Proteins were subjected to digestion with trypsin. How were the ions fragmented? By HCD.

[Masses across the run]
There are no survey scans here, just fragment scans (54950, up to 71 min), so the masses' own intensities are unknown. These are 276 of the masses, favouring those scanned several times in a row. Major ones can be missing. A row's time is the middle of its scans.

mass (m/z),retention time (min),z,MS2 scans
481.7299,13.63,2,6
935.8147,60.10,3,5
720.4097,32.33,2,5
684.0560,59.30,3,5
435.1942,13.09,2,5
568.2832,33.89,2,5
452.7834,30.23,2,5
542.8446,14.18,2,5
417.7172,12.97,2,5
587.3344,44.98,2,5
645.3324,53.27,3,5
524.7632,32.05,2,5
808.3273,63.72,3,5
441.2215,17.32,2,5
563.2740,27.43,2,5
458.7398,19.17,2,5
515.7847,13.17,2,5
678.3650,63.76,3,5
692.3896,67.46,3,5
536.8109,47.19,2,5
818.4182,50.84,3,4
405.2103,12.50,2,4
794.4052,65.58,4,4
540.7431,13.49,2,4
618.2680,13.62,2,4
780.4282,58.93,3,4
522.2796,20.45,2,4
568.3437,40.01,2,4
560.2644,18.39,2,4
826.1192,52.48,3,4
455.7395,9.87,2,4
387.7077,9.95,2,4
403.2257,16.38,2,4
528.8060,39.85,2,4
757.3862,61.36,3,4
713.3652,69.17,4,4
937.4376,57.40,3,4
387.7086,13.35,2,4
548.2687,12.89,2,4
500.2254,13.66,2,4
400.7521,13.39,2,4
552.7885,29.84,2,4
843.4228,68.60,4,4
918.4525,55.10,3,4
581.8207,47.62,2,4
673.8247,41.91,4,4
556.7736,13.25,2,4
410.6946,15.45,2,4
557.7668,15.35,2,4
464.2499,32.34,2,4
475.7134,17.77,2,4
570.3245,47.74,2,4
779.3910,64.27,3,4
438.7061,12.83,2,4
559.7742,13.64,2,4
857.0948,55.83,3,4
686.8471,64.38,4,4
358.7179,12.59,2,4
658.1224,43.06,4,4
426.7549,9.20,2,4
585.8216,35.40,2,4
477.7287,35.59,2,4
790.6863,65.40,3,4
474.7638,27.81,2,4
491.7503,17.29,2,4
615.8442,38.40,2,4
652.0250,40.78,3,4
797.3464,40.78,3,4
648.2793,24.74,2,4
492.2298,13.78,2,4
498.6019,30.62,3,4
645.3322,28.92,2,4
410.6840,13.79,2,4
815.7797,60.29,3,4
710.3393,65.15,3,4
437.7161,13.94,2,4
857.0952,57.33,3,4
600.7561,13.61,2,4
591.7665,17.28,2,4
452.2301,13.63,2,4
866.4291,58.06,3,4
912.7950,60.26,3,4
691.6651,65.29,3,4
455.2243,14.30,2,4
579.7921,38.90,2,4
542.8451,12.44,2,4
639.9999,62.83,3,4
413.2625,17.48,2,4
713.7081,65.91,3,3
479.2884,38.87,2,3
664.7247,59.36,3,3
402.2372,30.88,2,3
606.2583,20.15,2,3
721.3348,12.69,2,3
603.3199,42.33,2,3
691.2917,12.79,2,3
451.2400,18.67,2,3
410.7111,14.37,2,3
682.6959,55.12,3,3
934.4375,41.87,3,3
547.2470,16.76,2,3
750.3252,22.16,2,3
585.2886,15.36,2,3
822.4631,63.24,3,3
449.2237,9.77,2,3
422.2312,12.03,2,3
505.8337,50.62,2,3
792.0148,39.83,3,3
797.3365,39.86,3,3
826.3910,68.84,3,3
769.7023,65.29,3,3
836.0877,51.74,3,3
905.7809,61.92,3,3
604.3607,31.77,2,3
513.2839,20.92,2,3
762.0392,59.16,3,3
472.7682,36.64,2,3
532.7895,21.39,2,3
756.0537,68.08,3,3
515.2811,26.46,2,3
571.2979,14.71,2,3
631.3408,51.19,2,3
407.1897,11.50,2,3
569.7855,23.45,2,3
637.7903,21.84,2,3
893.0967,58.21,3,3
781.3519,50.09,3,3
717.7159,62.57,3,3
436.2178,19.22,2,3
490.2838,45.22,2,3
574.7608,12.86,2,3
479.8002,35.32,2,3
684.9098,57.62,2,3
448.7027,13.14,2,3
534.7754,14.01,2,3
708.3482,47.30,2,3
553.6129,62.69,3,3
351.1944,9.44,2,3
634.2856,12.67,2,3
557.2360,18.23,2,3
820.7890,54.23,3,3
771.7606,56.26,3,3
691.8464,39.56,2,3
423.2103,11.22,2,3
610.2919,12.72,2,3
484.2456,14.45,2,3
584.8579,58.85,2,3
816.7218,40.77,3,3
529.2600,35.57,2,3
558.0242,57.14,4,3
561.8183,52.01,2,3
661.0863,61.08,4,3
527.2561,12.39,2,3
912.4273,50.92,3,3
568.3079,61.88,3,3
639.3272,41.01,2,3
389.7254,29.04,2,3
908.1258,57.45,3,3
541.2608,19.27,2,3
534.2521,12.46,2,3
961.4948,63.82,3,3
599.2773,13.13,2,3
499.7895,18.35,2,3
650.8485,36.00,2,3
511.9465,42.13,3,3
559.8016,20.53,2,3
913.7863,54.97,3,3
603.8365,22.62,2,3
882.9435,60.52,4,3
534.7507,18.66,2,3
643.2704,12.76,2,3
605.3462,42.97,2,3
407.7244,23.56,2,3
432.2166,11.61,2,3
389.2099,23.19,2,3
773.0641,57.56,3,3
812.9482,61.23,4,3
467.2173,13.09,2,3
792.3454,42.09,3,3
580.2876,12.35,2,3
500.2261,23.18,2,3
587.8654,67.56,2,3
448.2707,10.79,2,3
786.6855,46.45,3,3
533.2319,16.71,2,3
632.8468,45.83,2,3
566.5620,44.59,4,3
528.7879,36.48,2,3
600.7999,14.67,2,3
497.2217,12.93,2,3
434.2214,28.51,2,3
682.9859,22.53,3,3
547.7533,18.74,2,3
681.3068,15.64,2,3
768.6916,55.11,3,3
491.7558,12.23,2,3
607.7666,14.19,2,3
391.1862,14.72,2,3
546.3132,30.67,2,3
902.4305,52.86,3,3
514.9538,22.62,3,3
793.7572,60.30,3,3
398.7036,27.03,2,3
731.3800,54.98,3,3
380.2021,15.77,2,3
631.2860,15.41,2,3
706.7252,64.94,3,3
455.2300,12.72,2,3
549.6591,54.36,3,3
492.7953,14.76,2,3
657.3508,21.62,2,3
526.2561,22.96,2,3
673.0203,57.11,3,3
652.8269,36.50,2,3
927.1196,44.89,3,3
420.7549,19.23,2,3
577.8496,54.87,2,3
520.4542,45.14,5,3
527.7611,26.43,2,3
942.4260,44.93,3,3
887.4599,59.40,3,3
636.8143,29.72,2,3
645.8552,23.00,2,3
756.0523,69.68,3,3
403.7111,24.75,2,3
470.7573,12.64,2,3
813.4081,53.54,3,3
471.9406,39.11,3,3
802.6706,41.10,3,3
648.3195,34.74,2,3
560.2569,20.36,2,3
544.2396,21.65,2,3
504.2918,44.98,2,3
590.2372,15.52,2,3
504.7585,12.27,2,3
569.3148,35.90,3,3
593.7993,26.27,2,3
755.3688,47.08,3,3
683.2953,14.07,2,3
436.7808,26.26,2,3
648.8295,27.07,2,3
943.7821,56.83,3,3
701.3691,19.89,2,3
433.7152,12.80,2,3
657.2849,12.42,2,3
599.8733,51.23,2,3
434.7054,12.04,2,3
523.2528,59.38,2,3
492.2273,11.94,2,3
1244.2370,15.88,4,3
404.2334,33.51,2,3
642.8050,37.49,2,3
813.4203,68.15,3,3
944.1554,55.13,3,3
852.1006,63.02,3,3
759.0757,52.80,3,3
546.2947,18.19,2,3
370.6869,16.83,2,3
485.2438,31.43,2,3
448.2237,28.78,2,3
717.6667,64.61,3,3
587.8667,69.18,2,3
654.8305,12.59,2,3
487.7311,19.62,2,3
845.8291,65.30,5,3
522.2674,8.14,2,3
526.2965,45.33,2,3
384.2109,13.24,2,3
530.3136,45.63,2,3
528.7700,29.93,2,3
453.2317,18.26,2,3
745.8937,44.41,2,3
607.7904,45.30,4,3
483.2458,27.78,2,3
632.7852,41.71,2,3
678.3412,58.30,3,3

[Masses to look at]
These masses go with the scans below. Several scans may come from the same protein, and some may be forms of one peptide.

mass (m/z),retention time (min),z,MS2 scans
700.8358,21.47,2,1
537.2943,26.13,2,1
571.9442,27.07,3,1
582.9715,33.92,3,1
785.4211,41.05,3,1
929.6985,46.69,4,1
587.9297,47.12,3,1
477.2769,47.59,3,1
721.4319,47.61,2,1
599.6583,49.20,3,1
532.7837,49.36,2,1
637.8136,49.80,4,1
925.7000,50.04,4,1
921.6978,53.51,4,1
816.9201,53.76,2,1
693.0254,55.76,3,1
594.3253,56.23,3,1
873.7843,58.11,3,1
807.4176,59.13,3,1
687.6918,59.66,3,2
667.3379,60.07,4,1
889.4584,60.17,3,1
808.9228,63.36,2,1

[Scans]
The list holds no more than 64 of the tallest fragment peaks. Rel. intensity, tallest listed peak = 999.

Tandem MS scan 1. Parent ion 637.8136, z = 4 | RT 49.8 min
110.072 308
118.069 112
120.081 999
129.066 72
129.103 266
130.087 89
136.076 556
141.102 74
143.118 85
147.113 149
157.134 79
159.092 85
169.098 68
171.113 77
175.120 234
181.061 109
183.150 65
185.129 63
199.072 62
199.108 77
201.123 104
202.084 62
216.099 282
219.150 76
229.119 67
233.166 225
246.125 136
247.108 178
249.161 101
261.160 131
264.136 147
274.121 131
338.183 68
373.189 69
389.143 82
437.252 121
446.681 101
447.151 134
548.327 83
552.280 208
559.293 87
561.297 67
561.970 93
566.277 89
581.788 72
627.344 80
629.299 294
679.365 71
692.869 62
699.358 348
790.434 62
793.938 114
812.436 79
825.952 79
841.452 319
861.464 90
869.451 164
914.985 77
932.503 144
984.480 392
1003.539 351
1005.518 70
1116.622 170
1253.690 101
Fragment annotation: 110.072 Imm-H, 120.081 Imm-F, 175.120 y1, 199.072 b2-NH3, 216.099 b2, 274.121 internal AAM, 561.297 y15³⁺, 566.277 internal PTVMH, 627.344 y11²⁺, 679.365 internal PTVMHI, 692.869 y12²⁺, 790.434 y6, 841.452 y15²⁺, 861.464 y7, 914.985 y16²⁺, 932.503 y8, 1003.539 y9, 1116.622 y10, 1253.690 y11
Candidate: SQSSNDTFPTVMHIAAAMELNKR, probability 0.80; else SQSSNDTFPTVMHIAAAMEINKR, probability 0.20

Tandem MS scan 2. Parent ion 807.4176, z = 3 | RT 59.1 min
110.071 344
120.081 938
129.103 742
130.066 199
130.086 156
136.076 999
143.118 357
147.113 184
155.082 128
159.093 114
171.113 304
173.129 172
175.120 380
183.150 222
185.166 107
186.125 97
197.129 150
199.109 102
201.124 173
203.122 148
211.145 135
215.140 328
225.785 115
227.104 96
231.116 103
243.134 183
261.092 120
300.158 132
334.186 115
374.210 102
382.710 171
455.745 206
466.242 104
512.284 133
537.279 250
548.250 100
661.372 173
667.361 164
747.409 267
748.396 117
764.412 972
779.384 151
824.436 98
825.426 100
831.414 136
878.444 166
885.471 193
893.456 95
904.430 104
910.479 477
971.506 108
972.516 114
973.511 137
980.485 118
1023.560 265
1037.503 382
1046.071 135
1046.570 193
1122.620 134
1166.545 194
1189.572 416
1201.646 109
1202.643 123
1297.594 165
Fragment annotation: 110.071 Imm-H, 120.081 Imm-F, 136.076 Imm-Y, 173.129 a2, 175.120 y1, 183.150 internal PI-CO, 199.109 internal EP-CO, 201.124 b2, 203.122 internal VM-CO, 211.145 internal PI, 227.104 internal EP, 231.116 internal VM, 261.092 internal ME, 334.186 y5²⁺, 374.210 b7²⁺, 382.710 y6²⁺, 455.745 b8²⁺, 466.242 b4, 512.284 b9²⁺, 537.279 b5, 667.361 y5, 747.409 b7, 764.412 y6, 893.456 y7, 910.479 b8, 980.485 y8, 1023.560 b9, 1037.503 y9, 1122.620 b10, 1166.545 y10, 1297.594 y11
Candidate: LSHQAPIYIVMEGSEPPFFTR as its M+1 isotope, probability 0.90

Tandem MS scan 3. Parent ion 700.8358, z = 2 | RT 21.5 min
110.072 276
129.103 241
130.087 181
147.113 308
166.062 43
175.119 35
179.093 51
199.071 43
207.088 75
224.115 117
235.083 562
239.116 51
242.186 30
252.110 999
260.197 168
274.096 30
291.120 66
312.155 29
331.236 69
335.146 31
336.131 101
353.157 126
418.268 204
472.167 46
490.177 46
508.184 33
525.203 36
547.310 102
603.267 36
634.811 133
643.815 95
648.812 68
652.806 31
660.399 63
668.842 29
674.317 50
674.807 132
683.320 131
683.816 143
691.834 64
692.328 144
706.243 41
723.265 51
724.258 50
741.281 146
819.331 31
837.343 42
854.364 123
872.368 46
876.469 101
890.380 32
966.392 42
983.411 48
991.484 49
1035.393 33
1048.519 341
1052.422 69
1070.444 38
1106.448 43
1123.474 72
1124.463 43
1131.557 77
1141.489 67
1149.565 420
Fragment annotation: 110.072 Imm-H, 129.103 y1-H2O, 130.087 y1-NH3, 147.113 y1, 224.115 a2, 235.083 b2-NH3, 239.116 internal HT, 242.186 y2-H2O, 252.110 b2, 260.197 y2, 331.236 y3, 335.146 b3-H2O, 336.131 b3-NH3, 353.157 b3, 418.268 y4, 508.184 b5-NH3, 525.203 b5, 547.310 y5, 634.811 y12-H2O²⁺, 643.815 y12²⁺, 660.399 y6, 691.834 prec-H2O²⁺, 692.328 prec-NH3²⁺, 723.265 b7-H2O, 724.258 b7-NH3, 741.281 b7, 837.343 b8-NH3, 854.364 b8, 876.469 y8, 966.392 b9-NH3, 983.411 b9, 1048.519 y10, 1052.422 b10-H2O, 1070.444 b10, 1123.474 b11-H2O, 1124.463 b11-NH3, 1131.557 y11-H2O, 1141.489 b11, 1149.565 y11
Candidate: NHTGDSEIESALK, probability 0.99

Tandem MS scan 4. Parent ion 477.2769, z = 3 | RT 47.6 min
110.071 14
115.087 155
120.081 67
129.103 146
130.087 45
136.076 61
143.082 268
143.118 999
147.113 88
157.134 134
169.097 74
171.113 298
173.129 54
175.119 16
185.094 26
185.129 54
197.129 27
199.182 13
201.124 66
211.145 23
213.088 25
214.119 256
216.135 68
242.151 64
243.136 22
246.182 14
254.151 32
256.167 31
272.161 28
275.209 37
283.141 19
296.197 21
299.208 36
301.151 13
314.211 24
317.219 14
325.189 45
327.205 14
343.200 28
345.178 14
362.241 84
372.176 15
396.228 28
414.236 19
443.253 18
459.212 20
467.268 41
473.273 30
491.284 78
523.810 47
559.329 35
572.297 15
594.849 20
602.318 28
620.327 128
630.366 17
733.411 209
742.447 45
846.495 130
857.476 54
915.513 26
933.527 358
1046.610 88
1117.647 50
Fragment annotation: 115.087 internal AA-CO, 129.103 y1-H2O, 130.087 y1-NH3, 143.082 internal AA, 143.118 a2, 147.113 y1, 157.134 internal LA-CO, 171.113 b2, 173.129 internal LS-CO, 185.129 internal LA, 201.124 internal LS, 214.119 internal AAA, 216.135 internal SK, 242.151 b3, 243.136 internal LE, 254.151 internal ALS-H2O, 256.167 internal LAA, 272.161 internal ALS, 275.209 y2, 296.197 internal LSL-H2O, 314.211 internal LSL, 327.205 internal LAAA, 343.200 internal AALS, 345.178 internal ESK, 362.241 y3, 372.176 internal LEE, 443.253 internal SLLE, 459.212 internal LEES, 467.268 y8²⁺, 473.273 y4-H2O, 491.284 y4, 523.810 y9²⁺, 559.329 y10²⁺, 594.849 y11²⁺, 602.318 y5-H2O, 620.327 y5, 630.366 y12²⁺, 733.411 y6, 846.495 y7, 915.513 y8-H2O, 933.527 y8, 1046.610 y9, 1117.647 y10
Candidate: GLAAALSLLEESKK, probability 0.90

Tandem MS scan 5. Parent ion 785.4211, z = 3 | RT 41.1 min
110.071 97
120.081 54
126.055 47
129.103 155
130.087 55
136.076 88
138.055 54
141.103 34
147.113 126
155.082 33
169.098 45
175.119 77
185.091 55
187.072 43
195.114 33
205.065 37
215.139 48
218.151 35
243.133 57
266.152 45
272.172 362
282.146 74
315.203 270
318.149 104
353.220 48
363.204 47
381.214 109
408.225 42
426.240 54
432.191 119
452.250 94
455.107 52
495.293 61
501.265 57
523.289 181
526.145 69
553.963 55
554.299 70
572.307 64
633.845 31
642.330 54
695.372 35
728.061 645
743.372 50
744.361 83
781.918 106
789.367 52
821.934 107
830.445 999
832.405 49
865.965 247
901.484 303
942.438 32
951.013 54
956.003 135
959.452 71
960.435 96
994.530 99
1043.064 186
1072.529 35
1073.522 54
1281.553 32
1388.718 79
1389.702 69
Fragment annotation: 155.082 b2-H2O, 175.119 y1, 266.152 internal APP, 272.172 y2, 282.146 internal PPS, 381.214 internal PPSV, 452.250 internal PPSVA, 523.289 internal PPSVAA, 633.845 y11²⁺, 695.372 b8, 728.061 y22³⁺, 781.918 y15²⁺, 821.934 y16-NH3²⁺, 830.445 y16²⁺, 865.965 y17²⁺, 901.484 y18²⁺, 951.013 y19²⁺, 994.530 y20²⁺, 1043.064 y21²⁺
Candidate: ATPPSVAAPPAGAPEVAAERLEPR, probability 0.90

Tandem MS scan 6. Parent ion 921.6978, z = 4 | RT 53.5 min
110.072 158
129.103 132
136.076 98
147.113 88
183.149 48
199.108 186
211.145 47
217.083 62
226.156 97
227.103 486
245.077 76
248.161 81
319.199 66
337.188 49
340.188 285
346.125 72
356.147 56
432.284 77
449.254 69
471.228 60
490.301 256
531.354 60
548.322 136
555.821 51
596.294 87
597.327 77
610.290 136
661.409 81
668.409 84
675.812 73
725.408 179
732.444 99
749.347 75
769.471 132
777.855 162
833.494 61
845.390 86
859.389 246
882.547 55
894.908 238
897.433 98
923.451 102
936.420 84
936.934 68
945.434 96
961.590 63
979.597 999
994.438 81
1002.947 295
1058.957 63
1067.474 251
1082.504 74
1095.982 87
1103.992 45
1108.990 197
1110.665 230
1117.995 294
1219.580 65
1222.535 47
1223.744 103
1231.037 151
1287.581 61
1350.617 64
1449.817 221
Fragment annotation: 110.072 Imm-H, 129.103 y1-H2O, 136.076 Imm-Y, 147.113 y1, 183.149 internal PL-CO, 199.108 internal TP, 211.145 internal PL, 217.083 internal TD, 226.156 b2, 227.103 internal PE, 245.077 internal DE, 248.161 y2, 319.199 y3, 337.188 b3-H2O, 340.188 internal PEL, 346.125 internal TDE, 356.147 internal PEE, 432.284 y4, 449.254 internal PLTH, 471.228 internal PELM, 490.301 y9²⁺, 531.354 y5, 548.322 internal PLTHV, 555.821 y10²⁺, 597.327 b5, 610.290 b12²⁺, 661.409 internal PLTHVL, 668.409 y6, 675.812 b13²⁺, 725.408 y13²⁺, 749.347 b14²⁺, 777.855 b15²⁺, 859.389 b16²⁺, 882.547 y8, 894.908 b17²⁺, 897.433 b9, 936.420 b18-H2O²⁺, 945.434 b18²⁺, 961.590 y9-H2O, 979.597 y9, 994.438 b19-NH3²⁺, 1002.947 b19²⁺, 1058.957 b20-NH3²⁺, 1067.474 b20²⁺, 1082.504 b11, 1108.990 b21-H2O²⁺, 1117.995 b21²⁺, 1219.580 b12, 1222.535 b23-NH3²⁺, 1231.037 b23²⁺, 1287.581 b24²⁺, 1350.617 b13, 1449.817 y13
Candidate: KPEEIGAGDQGHMFGYATDETPELMPLTHVLATK, probability 0.99

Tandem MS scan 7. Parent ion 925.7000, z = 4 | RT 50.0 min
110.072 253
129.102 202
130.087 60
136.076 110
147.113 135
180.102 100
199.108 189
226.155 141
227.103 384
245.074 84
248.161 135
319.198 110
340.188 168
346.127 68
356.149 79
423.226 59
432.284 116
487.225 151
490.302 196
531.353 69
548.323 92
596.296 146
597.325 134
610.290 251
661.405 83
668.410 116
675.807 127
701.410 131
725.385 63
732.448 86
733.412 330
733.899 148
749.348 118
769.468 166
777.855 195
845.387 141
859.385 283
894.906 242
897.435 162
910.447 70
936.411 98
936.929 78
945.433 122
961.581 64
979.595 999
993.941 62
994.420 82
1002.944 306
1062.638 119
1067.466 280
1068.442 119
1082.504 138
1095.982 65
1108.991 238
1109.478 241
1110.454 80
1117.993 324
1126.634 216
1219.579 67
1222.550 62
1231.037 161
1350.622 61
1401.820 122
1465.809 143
Relative to scan 6, the neutral mass is about 16.01 Da heavier. Shared peaks include that scan's y1, y2, y3, y4, y5, y6, y9 and y9²⁺. Moved by the same mass, divided by the ion's charge: that scan's y13 to 1465.809, y13²⁺ to 733.412.
Fragment annotation: 110.072 Imm-H, 129.102 y1-H2O, 130.087 y1-NH3, 136.076 Imm-Y, 147.113 y1, 199.108 internal TP, 226.155 b2, 227.103 internal PE, 248.161 y2, 319.198 y3, 340.188 internal PEL, 346.127 internal TDE, 356.149 internal PEE, 432.284 y4, 487.225 internal PELM[Oxidation], 490.302 y9²⁺, 531.353 y5, 548.323 internal PLTHV, 597.325 b5, 610.290 b12²⁺, 661.405 internal PLTHVL, 668.410 y6, 675.807 b13²⁺, 701.410 y13-CH4SO²⁺, 725.385 b7, 733.412 y13²⁺, 749.348 b14²⁺, 769.468 y7, 777.855 b15²⁺, 859.385 b16²⁺, 894.906 b17²⁺, 897.435 b9, 945.433 b18²⁺, 961.581 y9-H2O, 979.595 y9, 993.941 b19-H2O²⁺, 1002.944 b19²⁺, 1062.638 y10-CH4SO, 1067.466 b20²⁺, 1082.504 b11, 1108.991 b21-H2O²⁺, 1109.478 b21-NH3²⁺, 1117.993 b21²⁺, 1126.634 y10, 1219.579 b12, 1231.037 b23²⁺, 1350.622 b13, 1401.820 y13-CH4SO, 1465.809 y13
Candidate: KPEEIGAGDQGHMFGYATDETPELM[Oxidation]PLTHVLATK, probability 0.99

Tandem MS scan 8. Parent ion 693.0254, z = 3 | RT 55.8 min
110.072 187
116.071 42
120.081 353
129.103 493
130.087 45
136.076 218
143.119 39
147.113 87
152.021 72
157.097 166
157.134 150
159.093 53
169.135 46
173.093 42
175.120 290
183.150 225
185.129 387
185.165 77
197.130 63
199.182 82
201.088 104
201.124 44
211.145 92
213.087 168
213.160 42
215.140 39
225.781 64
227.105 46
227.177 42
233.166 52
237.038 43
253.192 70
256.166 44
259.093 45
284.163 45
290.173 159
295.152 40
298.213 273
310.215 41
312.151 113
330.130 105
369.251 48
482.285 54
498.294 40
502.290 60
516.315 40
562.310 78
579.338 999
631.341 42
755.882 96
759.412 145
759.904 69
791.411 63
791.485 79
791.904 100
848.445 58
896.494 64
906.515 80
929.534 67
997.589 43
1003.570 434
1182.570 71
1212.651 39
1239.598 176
Fragment annotation: 120.081 Imm-F, 129.103 a2, 157.097 b2, 175.120 y1, 516.315 y4, 631.341 y5, 755.882 y13²⁺, 791.411 y14²⁺, 929.534 y8
Candidate: GVEPIASFAEM[Oxidation]GIKDDLLR, probability 0.90

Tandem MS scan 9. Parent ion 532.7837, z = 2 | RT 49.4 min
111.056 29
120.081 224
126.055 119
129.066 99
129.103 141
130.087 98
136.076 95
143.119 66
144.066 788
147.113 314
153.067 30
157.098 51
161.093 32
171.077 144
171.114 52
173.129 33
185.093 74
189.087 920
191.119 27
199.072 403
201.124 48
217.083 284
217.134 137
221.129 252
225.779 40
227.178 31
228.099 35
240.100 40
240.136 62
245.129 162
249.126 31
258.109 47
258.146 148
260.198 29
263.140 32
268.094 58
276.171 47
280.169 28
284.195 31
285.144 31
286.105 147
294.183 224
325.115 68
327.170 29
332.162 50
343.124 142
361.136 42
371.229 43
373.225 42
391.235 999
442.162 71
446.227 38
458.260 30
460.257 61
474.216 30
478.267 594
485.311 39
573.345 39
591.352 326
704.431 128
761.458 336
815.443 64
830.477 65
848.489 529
Fragment annotation: 120.081 Imm-F, 129.103 y1-H2O, 130.087 y1-NH3, 143.119 internal GL-CO, 147.113 y1, 157.098 internal SP-CO, 171.114 internal GL, 173.129 internal LS-CO, 185.093 internal SP, 189.087 a2, 199.072 b2-H2O, 201.124 internal LS, 217.083 b2, 217.134 internal PF-CO, 227.178 internal LL, 240.136 internal SGL-H2O, 245.129 internal PF, 258.146 internal SGL, 276.171 y2-H2O, 284.195 internal GLL, 286.105 b3-H2O, 294.183 y2, 332.162 internal SPF, 343.124 b4-H2O, 361.136 b4, 371.229 internal SGLL, 373.225 y3-H2O, 391.235 y3, 446.227 a5, 460.257 y4-H2O, 474.216 b5, 478.267 y4, 573.345 y5-H2O, 591.352 y5, 704.431 y6, 761.458 y7, 830.477 y8-H2O, 848.489 y8
Candidate: DTSGLLSPFK, probability 0.99

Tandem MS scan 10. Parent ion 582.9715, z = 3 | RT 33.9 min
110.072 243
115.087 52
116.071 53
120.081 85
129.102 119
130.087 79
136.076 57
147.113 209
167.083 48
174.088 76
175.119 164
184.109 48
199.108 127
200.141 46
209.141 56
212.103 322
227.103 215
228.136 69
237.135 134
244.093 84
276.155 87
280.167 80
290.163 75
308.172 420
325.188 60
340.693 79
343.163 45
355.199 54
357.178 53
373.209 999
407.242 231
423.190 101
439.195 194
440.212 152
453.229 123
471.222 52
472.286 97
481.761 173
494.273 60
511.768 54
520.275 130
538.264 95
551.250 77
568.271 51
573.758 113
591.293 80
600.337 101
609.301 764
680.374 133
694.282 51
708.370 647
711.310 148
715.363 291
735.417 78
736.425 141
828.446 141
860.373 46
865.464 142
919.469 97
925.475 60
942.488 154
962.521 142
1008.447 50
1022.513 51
Fragment annotation: 110.072 Imm-H, 129.102 y1-H2O, 130.087 y1-NH3, 147.113 y1, 184.109 internal PN-CO, 199.108 internal PE-CO, 200.141 internal NL-CO, 209.141 internal VH-CO, 212.103 internal PN, 227.103 internal PE, 228.136 internal NL, 237.135 internal VH, 244.093 internal DQ, 276.155 y2, 290.163 b3-H2O, 308.172 b3, 325.188 internal PNL, 343.163 internal NLD, 355.199 y3-H2O, 357.178 internal LDQ, 373.209 y3, 407.242 b4, 439.195 internal HVSD, 440.212 internal PNLD, 471.222 internal NLDQ, 494.273 b5, 511.768 y9-NH3²⁺, 520.275 y9²⁺, 568.271 internal PNLDQ, 591.293 b6-H2O, 600.337 y5, 609.301 b6, 680.374 a7, 708.370 b7, 715.363 y6, 828.446 y7, 919.469 b9, 942.488 y8, 1022.513 y9-NH3
Candidate: AVHVSDVPNLDQVPEK, probability 0.99

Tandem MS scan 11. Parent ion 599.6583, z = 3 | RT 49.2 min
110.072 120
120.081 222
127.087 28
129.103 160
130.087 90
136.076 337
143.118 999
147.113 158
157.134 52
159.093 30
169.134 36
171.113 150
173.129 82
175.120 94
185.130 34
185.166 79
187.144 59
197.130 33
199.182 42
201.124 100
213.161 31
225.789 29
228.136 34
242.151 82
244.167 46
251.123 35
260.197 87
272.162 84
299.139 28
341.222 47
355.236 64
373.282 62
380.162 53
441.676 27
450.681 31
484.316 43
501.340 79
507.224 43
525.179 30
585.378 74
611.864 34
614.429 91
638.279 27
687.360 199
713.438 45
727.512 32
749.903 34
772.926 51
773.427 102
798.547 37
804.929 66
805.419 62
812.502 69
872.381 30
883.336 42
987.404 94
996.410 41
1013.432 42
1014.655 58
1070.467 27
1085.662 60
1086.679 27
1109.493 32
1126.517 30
Fragment annotation: 110.072 Imm-H, 129.103 y1-H2O, 130.087 y1-NH3, 143.118 a2, 147.113 y1, 157.134 internal AL-CO, 171.113 b2, 185.130 internal AL, 187.144 y3²⁺, 242.151 internal IQ, 260.197 y2, 355.236 internal LIQ, 373.282 y3, 484.316 y4-NH3, 501.340 y4, 611.864 y11²⁺, 614.429 y5, 727.512 y6, 749.903 y13²⁺, 798.547 y7, 804.929 y14-H2O²⁺, 805.419 y14-NH3²⁺, 1070.467 b10, 1085.662 y10
Candidate: GIQM[Oxidation]EHATDALIQLIK, probability 0.99

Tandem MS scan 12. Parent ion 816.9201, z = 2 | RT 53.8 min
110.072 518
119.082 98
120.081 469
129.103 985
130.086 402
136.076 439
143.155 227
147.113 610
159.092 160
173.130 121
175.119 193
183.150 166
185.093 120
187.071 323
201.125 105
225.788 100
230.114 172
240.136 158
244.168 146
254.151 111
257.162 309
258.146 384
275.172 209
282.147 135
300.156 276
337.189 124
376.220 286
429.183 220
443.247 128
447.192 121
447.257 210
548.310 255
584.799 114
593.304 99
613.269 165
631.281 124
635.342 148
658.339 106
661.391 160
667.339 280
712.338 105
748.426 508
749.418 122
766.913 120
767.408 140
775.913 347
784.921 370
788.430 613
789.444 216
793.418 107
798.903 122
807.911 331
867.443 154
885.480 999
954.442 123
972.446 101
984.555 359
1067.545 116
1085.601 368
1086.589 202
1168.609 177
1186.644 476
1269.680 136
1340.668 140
Fragment annotation: 110.072 Imm-H, 129.103 y1-H2O, 130.086 y1-NH3, 147.113 y1, 173.130 internal TV-CO, 187.071 b2, 201.125 internal TV, 230.114 internal TQ, 257.162 y2-H2O, 258.146 y2-NH3, 275.172 y2, 282.147 b3-H2O, 300.156 b3, 376.220 y3, 429.183 b4-H2O, 443.247 y8²⁺, 447.192 b4, 447.257 y4, 548.310 y5, 631.281 b6-H2O, 635.342 y12-CH4SO²⁺, 658.339 y12-H2O²⁺, 661.391 y6, 667.339 y12²⁺, 748.426 y7, 784.921 prec-CH4SO²⁺, 807.911 prec-H2O²⁺, 885.480 y8, 954.442 b9-H2O, 972.446 b9, 984.555 y9, 1085.601 y10, 1186.644 y11, 1269.680 y12-CH4SO, 1340.668 b13-H2O
Candidate: EGLM[Oxidation]TTVHSLTATQK, probability 0.50; else EGLM[Oxidation]TTVHSITATQK, probability 0.50

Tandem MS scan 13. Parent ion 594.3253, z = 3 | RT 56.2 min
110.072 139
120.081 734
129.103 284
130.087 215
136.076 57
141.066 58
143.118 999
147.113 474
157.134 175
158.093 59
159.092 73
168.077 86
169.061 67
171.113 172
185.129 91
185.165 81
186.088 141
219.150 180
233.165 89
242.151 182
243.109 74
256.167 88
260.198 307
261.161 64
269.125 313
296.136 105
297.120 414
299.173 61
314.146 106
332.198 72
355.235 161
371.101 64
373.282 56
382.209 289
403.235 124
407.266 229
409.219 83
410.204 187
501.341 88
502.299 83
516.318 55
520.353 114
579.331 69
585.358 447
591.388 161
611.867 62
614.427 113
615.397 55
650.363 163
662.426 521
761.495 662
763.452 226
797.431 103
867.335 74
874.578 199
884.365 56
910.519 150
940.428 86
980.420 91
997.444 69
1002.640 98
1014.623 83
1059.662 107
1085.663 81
Compared with scan 11, this peptide measures about 16.00 Da lighter. The peaks in common include that scan's b2, y1, y2, y3, y4, y5, y10 and y11²⁺.
Fragment annotation: 110.072 Imm-H, 129.103 y1-H2O, 130.087 y1-NH3, 143.118 a2, 147.113 y1, 171.113 b2, 260.198 y2, 299.173 b3, 355.235 internal LIQ, 373.282 y3, 501.341 y4, 611.867 y11²⁺, 614.427 y5, 1014.623 y9, 1085.663 y10
Candidate: GIQMEHATDALIQLIK, probability 0.99
Apparently also in the isolation window: QGGAIVAALFLK (2+), giving 186.088 b2, 243.109 b3, 314.146 b4, 407.266 y3, 520.353 y4, 591.388 y5, 662.426 y6, 761.495 y7, 874.578 y8, 1002.640 y10, 1059.662 y11

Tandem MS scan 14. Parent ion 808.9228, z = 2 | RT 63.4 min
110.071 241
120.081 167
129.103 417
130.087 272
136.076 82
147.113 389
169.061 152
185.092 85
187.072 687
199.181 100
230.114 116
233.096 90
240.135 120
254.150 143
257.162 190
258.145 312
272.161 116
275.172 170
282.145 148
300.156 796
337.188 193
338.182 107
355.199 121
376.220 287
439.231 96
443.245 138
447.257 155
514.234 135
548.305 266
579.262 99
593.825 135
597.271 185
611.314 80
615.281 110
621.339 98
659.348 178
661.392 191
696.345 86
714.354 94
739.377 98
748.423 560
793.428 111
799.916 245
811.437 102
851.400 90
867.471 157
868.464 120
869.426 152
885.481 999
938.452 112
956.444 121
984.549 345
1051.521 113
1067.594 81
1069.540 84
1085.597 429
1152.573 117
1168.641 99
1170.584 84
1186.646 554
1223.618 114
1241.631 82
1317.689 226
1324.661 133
Fragment annotation: 110.071 Imm-H, 129.103 y1-H2O, 130.087 y1-NH3, 147.113 y1, 169.061 b2-H2O, 187.072 b2, 230.114 internal TQ, 233.096 internal MT, 257.162 y2-H2O, 258.145 y2-NH3, 272.161 a3, 275.172 y2, 282.145 b3-H2O, 300.156 b3, 338.182 internal TVH, 376.220 y3, 439.231 internal TTVH, 443.245 y8²⁺, 447.257 y4, 514.234 b5-H2O, 548.305 y5, 593.825 y11²⁺, 615.281 b6-H2O, 659.348 y12²⁺, 661.392 y6, 714.354 b7-H2O, 748.423 y7, 799.916 prec-H2O²⁺, 867.471 y8-H2O, 869.426 b8, 885.481 y8, 956.444 b9, 984.549 y9, 1051.521 b10-H2O, 1067.594 y10-H2O, 1069.540 b10, 1085.597 y10, 1152.573 b11-H2O, 1168.641 y11-H2O, 1170.584 b11, 1186.646 y11, 1223.618 b12-H2O, 1241.631 b12, 1317.689 y12, 1324.661 b13-H2O
Candidate: EGLMTTVHSLTATQK, probability 0.50; else EGLMTTVHSITATQK, probability 0.50

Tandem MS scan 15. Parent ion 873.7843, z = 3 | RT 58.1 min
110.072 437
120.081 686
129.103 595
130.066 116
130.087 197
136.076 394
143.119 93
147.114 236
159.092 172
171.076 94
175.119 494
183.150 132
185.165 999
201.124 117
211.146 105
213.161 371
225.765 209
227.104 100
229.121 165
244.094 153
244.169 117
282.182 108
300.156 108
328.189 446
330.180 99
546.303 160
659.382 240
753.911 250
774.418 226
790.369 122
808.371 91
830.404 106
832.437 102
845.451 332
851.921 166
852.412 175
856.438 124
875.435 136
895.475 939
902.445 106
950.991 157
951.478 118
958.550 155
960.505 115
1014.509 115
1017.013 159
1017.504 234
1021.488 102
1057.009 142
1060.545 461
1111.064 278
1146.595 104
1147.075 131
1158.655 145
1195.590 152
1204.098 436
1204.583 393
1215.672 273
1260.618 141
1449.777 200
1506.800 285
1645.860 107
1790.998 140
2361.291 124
Fragment annotation: 110.072 Imm-H, 159.092 Imm-W, 175.119 y1, 185.165 a2, 201.124 internal SL, 213.161 b2, 227.104 internal EP, 229.121 internal LD, 244.094 internal NE, 300.156 internal LDA, 328.189 b3, 330.180 y3-NH3, 546.303 y5, 659.382 y6, 753.911 y15²⁺, 774.418 y7, 830.404 b8, 845.451 y8, 895.475 y17²⁺, 950.991 y18-H2O²⁺, 951.478 y18-NH3²⁺, 958.550 y9, 1017.013 y19²⁺, 1060.545 y20²⁺, 1111.064 y21²⁺, 1146.595 y22²⁺, 1158.655 y11, 1195.590 y23-NH3²⁺, 1204.098 y23²⁺, 1215.672 y12, 1260.618 y24²⁺, 1449.777 y14, 1506.800 y15
Candidate: VLDATSNEPWGPHGSLLADIAQATR, probability 0.90

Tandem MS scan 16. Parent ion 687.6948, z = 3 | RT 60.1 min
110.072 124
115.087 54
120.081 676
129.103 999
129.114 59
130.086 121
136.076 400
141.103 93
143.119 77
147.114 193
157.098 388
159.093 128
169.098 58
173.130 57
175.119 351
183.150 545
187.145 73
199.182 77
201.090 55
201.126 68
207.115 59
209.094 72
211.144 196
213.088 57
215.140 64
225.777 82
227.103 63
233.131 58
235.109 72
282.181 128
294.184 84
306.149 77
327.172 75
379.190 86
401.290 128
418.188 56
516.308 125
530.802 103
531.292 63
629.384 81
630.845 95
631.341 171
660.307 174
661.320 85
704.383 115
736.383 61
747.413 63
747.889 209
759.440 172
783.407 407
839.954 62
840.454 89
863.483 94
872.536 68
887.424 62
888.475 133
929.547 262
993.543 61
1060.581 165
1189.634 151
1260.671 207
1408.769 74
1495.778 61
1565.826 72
Relative to scan 8, this peptide measures about 15.99 Da lighter. The peaks in common include that scan's b2, y1, y4, y5 and y8. Shifted by that mass, divided by the ion's charge: that scan's y13²⁺ to 747.889, y14²⁺ to 783.407.
Fragment annotation: 120.081 Imm-F, 129.103 a2, 129.114 Imm-R, 157.098 b2, 175.119 y1, 183.150 internal PI-CO, 201.090 internal AE, 207.115 internal SF-CO, 209.094 internal EP-H2O, 211.144 internal PI, 227.103 internal EP, 235.109 internal SF, 282.181 internal PIA, 306.149 internal ASF, 401.290 y3, 516.308 y4, 530.802 y9²⁺, 630.845 y11²⁺, 631.341 y5, 704.383 y12²⁺, 747.889 y13²⁺, 759.440 y6, 783.407 y14²⁺, 839.954 y15²⁺, 840.454 y15²⁺+i, 872.536 y7, 887.424 b17²⁺, 888.475 y16²⁺, 929.547 y8, 993.543 y18-H2O²⁺, 1060.581 y9, 1189.634 y10, 1260.671 y11, 1565.826 y14
Candidate: GVEPIASFAEMGIKDDLLR, probability 0.99

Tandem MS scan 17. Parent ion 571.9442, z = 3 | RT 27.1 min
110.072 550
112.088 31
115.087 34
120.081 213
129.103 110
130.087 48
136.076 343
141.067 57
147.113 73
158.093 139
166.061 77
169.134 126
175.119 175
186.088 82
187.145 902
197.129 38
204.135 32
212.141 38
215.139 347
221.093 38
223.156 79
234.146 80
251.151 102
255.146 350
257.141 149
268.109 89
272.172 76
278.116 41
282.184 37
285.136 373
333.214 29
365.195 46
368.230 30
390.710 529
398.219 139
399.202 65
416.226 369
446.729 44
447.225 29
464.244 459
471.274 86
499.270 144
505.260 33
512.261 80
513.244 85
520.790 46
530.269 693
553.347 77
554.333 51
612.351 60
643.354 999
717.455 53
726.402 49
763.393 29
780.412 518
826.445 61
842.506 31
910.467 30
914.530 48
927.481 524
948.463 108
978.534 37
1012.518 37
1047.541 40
Fragment annotation: 110.072 Imm-H, 129.103 y1-H2O, 130.087 y1-NH3, 147.113 y1, 158.093 a2, 186.088 b2, 826.445 y8, 1012.518 y10
Candidate: NAGGAIAM[Oxidation]DADATAALHK, probability 0.60; else another sequence or form, probability 0.40

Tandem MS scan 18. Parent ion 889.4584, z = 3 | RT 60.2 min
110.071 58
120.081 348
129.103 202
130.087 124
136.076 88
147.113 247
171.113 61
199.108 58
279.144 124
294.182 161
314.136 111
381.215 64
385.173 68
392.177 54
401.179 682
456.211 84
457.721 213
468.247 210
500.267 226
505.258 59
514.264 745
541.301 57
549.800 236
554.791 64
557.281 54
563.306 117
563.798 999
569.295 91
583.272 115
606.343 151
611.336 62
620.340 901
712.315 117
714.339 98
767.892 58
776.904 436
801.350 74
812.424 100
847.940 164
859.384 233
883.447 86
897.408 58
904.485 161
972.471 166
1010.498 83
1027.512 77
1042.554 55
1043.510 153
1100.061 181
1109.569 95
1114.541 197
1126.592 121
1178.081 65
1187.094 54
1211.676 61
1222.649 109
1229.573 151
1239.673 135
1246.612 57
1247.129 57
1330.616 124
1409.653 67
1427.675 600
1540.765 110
Fragment annotation: 120.081 Imm-F, 129.103 y1-H2O, 130.087 y1-NH3, 147.113 y1, 171.113 internal PT-CO, 199.108 internal PT, 279.144 b4²⁺, 294.182 y2, 314.136 internal PTD, 381.215 y3, 385.173 internal PTDA, 392.177 b6-H2O²⁺, 401.179 b6²⁺, 456.211 internal PTDAA, 457.721 b7²⁺, 468.247 y4, 505.258 b8-H2O²⁺, 514.264 b8²⁺, 554.791 b9-H2O²⁺, 557.281 b4, 563.798 b9²⁺, 569.295 internal PTDAAL, 583.272 y5, 611.336 b10-H2O²⁺, 620.340 b10²⁺, 712.315 y6, 714.339 y13²⁺, 767.892 b13-H2O²⁺, 776.904 b13²⁺, 801.350 b6, 812.424 b14²⁺, 847.940 b15²⁺, 859.384 y7, 883.447 prec-H2O³⁺, 897.408 b7-NH3, 904.485 b16²⁺, 972.471 y8, 1010.498 b8-NH3, 1027.512 b8, 1043.510 y9, 1100.061 b19²⁺, 1109.569 b9-NH3, 1114.541 y10, 1126.592 b9, 1178.081 b21-H2O²⁺, 1187.094 b21²⁺, 1211.676 a10, 1222.649 b10-NH3, 1229.573 y11, 1239.673 b10, 1330.616 y12, 1409.653 y13-H2O, 1427.675 y13, 1540.765 y14
Candidate: ERRDEDLLVLPTDAALFEDSSFK, probability 0.90

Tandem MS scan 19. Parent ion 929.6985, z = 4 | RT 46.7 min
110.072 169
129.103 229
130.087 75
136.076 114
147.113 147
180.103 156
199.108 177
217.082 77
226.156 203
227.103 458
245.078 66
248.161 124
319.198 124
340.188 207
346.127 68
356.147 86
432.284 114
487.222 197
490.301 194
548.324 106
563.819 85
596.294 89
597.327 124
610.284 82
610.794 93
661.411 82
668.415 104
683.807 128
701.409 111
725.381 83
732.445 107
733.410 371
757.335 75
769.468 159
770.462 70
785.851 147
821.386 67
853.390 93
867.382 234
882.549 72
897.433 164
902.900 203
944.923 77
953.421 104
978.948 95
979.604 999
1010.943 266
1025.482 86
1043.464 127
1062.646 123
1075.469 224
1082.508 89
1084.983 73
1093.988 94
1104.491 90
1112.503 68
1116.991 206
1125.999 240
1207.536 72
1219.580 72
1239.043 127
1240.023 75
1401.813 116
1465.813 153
Relative to scan 7, this peptide measures about 15.99 Da heavier. Recurring here: that scan's y3, y4, y6, y7, y9, y9²⁺, y13 and y13²⁺. Shifted by that mass, divided by the ion's charge: that scan's b13²⁺ to 683.807, b14²⁺ to 757.335, b15²⁺ to 785.851, b16²⁺ to 867.382, b17²⁺ to 902.900.
Fragment annotation: 110.072 Imm-H, 129.103 y1-H2O, 130.087 y1-NH3, 136.076 Imm-Y, 147.113 y1, 199.108 internal TP, 217.082 internal TD, 226.156 b2, 227.103 internal PE, 245.078 internal DE, 248.161 y2, 319.198 y3, 340.188 internal PEL, 346.127 internal TDE, 356.147 internal PEE, 432.284 y4, 487.222 internal PELM[Oxidation], 490.301 y9²⁺, 548.324 internal PLTHV, 563.819 y10²⁺, 597.327 b5, 610.284 b12²⁺, 668.415 y6, 683.807 b13²⁺, 701.409 y13-CH4SO²⁺, 725.381 b7, 733.410 y13²⁺, 757.335 b14²⁺, 769.468 y7, 785.851 b15²⁺, 867.382 b16²⁺, 882.549 y8, 897.433 b9, 902.900 b17²⁺, 944.923 b18-NH3²⁺, 953.421 b18²⁺, 979.604 y9, 1010.943 b19²⁺, 1025.482 b10, 1075.469 b20²⁺, 1082.508 b11, 1116.991 b21-H2O²⁺, 1125.999 b21²⁺, 1219.580 b12, 1239.043 b23²⁺, 1401.813 y13-CH4SO, 1465.813 y13
Candidate: KPEEIGAGDQGHM[Oxidation]FGYATDETPELM[Oxidation]PLTHVLATK, probability 0.99

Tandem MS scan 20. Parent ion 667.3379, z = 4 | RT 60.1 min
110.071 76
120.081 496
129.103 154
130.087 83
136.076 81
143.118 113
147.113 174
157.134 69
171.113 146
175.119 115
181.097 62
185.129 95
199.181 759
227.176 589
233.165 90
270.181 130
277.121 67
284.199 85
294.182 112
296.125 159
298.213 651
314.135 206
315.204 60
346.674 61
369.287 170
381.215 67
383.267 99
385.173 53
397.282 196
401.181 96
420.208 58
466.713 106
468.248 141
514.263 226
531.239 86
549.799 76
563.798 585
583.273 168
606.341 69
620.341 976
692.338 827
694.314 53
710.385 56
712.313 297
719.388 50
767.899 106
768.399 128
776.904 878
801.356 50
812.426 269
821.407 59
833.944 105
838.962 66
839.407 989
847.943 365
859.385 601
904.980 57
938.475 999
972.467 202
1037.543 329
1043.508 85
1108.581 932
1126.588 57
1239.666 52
Same neutral mass as scan 18, in a different charge state and at about the same time. Shared peaks include scan 18's y2, y3, y4, y5, y6, y7, y8 and y9.
Fragment annotation: 120.081 Imm-F, 129.103 y1-H2O, 130.087 y1-NH3, 147.113 y1, 157.134 internal AL-CO, 185.129 internal AL, 277.121 internal FE, 294.182 y2, 296.125 internal PTD-H2O, 314.135 internal PTD, 381.215 y3, 385.173 internal PTDA, 401.181 b6²⁺, 468.248 y4, 514.263 b8²⁺, 563.798 b9²⁺, 583.273 y5, 620.341 b10²⁺, 694.314 y6-H2O, 710.385 b12-H2O²⁺, 712.313 y6, 719.388 b12²⁺, 767.899 b13-H2O²⁺, 768.399 b13-NH3²⁺, 776.904 b13²⁺, 801.356 b6, 812.426 b14²⁺, 847.943 b15²⁺, 859.385 y7, 972.467 y8, 1043.508 y9, 1108.581 b9-H2O, 1126.588 b9, 1239.666 b10
Candidate: ERRDEDLLVLPTDAALFEDSSFK, probability 0.99
Apparently also in the isolation window: LIAVVFPSFGER (2+), giving 175.119 y1, 227.176 b2, 298.213 b3, 397.282 b4, 692.338 y6, 839.407 y7, 938.475 y8, 1037.543 y9

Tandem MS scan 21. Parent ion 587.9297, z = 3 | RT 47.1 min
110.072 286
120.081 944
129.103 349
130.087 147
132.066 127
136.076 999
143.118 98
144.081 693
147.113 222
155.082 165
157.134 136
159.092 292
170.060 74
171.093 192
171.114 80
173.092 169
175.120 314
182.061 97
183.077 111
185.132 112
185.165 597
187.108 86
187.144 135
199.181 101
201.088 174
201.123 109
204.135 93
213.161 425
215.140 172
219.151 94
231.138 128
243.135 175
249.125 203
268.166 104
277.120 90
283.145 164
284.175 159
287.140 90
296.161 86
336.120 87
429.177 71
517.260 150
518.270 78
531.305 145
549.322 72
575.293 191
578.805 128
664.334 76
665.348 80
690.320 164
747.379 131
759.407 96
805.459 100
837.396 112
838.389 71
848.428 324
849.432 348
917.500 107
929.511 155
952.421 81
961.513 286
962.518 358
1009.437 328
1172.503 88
Fragment annotation: 110.072 Imm-H, 120.081 Imm-F, 129.103 y1-H2O, 130.087 y1-NH3, 136.076 Imm-Y, 147.113 y1, 173.092 a2, 183.077 b2-H2O, 201.088 b2, 284.175 y2, 296.161 b3-H2O, 336.120 internal YGD, 518.270 y4, 575.293 y5, 690.320 y6, 837.396 y7, 952.421 y8, 1009.437 y9, 1172.503 y10
Candidate: EAIEFYGDFDGSFHK, probability 0.99
Apparently also in the isolation window: VLITTDVWAR (2+), giving 175.120 y1, 213.161 b2, 531.305 y4, 747.379 y6, 848.428 y7, 961.513 y8

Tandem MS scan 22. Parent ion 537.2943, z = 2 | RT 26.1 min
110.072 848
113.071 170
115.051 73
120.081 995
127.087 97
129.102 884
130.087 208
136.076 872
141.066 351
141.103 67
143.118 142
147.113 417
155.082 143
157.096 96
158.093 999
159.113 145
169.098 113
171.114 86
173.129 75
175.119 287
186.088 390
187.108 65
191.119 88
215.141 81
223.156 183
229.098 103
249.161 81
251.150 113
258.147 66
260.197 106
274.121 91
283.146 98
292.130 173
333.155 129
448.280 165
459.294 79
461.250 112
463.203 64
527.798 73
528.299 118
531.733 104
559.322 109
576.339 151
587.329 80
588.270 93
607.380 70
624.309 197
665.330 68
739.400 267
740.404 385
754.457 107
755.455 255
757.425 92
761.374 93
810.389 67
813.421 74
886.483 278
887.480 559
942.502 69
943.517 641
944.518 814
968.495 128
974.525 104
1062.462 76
Fragment annotation: 129.102 y1-H2O, 130.087 y1-NH3, 147.113 y1, 159.113 a2, 169.098 b2-H2O, 187.108 b2, 258.147 y2-NH3, 459.294 y4, 887.480 y8, 974.525 y9
Candidate: VSDAEIALQK, probability 0.90
Apparently also in the isolation window: NAFYQSTIK (2+), giving 186.088 b2, 260.197 y2, 333.155 b3, 448.280 y4, 576.339 y5, 739.400 y6

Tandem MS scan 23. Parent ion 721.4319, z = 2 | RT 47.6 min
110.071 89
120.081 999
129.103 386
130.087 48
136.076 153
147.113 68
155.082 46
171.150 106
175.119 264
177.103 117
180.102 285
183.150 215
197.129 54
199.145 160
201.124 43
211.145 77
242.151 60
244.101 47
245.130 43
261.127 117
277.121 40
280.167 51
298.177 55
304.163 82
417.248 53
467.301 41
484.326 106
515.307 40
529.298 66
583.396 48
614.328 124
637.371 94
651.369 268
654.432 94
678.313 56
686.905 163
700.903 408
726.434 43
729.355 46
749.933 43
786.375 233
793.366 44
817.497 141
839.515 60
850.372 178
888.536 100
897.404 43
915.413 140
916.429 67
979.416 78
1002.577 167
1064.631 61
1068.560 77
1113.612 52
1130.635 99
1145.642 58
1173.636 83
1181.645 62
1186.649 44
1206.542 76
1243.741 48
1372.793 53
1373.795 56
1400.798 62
Fragment annotation: 136.076 Imm-Y, 171.150 a2, 175.119 y1, 199.145 b2, 467.301 y4-NH3, 484.326 y4, 583.396 y5, 654.432 y6, 817.497 y7, 888.536 y8, 1002.577 y9, 1113.612 y10-NH3, 1130.635 y10
Candidate: VVIQNAYAVPLVR, probability 0.99

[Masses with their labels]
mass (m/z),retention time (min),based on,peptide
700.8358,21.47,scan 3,NHTGDSEIESALK
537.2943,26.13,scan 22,VSDAEIALQK
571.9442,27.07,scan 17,NAGGAIAM[Oxidation]DADATAALHK (uncertain)
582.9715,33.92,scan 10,AVHVSDVPNLDQVPEK
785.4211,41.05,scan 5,ATPPSVAAPPAGAPEVAAERLEPR
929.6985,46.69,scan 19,KPEEIGAGDQGHM[Oxidation]FGYATDETPELM[Oxidation]PLTHVLATK
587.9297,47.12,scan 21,EAIEFYGDFDGSFHK
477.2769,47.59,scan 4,GLAAALSLLEESKK
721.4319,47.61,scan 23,VVIQNAYAVPLVR
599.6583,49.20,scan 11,GIQM[Oxidation]EHATDALIQLIK
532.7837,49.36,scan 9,DTSGLLSPFK
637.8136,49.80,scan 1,SQSSNDTFPTVMHIAAAMELNKR (I or L uncertain)
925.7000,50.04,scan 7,KPEEIGAGDQGHMFGYATDETPELM[Oxidation]PLTHVLATK
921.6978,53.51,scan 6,KPEEIGAGDQGHMFGYATDETPELMPLTHVLATK
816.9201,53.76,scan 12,EGLM[Oxidation]TTVHSLTATQK (I or L uncertain)
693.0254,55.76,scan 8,GVEPIASFAEM[Oxidation]GIKDDLLR
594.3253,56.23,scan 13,GIQMEHATDALIQLIK
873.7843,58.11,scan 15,VLDATSNEPWGPHGSLLADIAQATR
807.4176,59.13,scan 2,LSHQAPIYIVMEGSEPPFFTR as its M+1 isotope
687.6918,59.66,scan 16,GVEPIASFAEMGIKDDLLR
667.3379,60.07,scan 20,ERRDEDLLVLPTDAALFEDSSFK
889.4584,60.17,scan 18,ERRDEDLLVLPTDAALFEDSSFK
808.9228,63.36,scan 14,EGLMTTVHSLTATQK (I or L uncertain)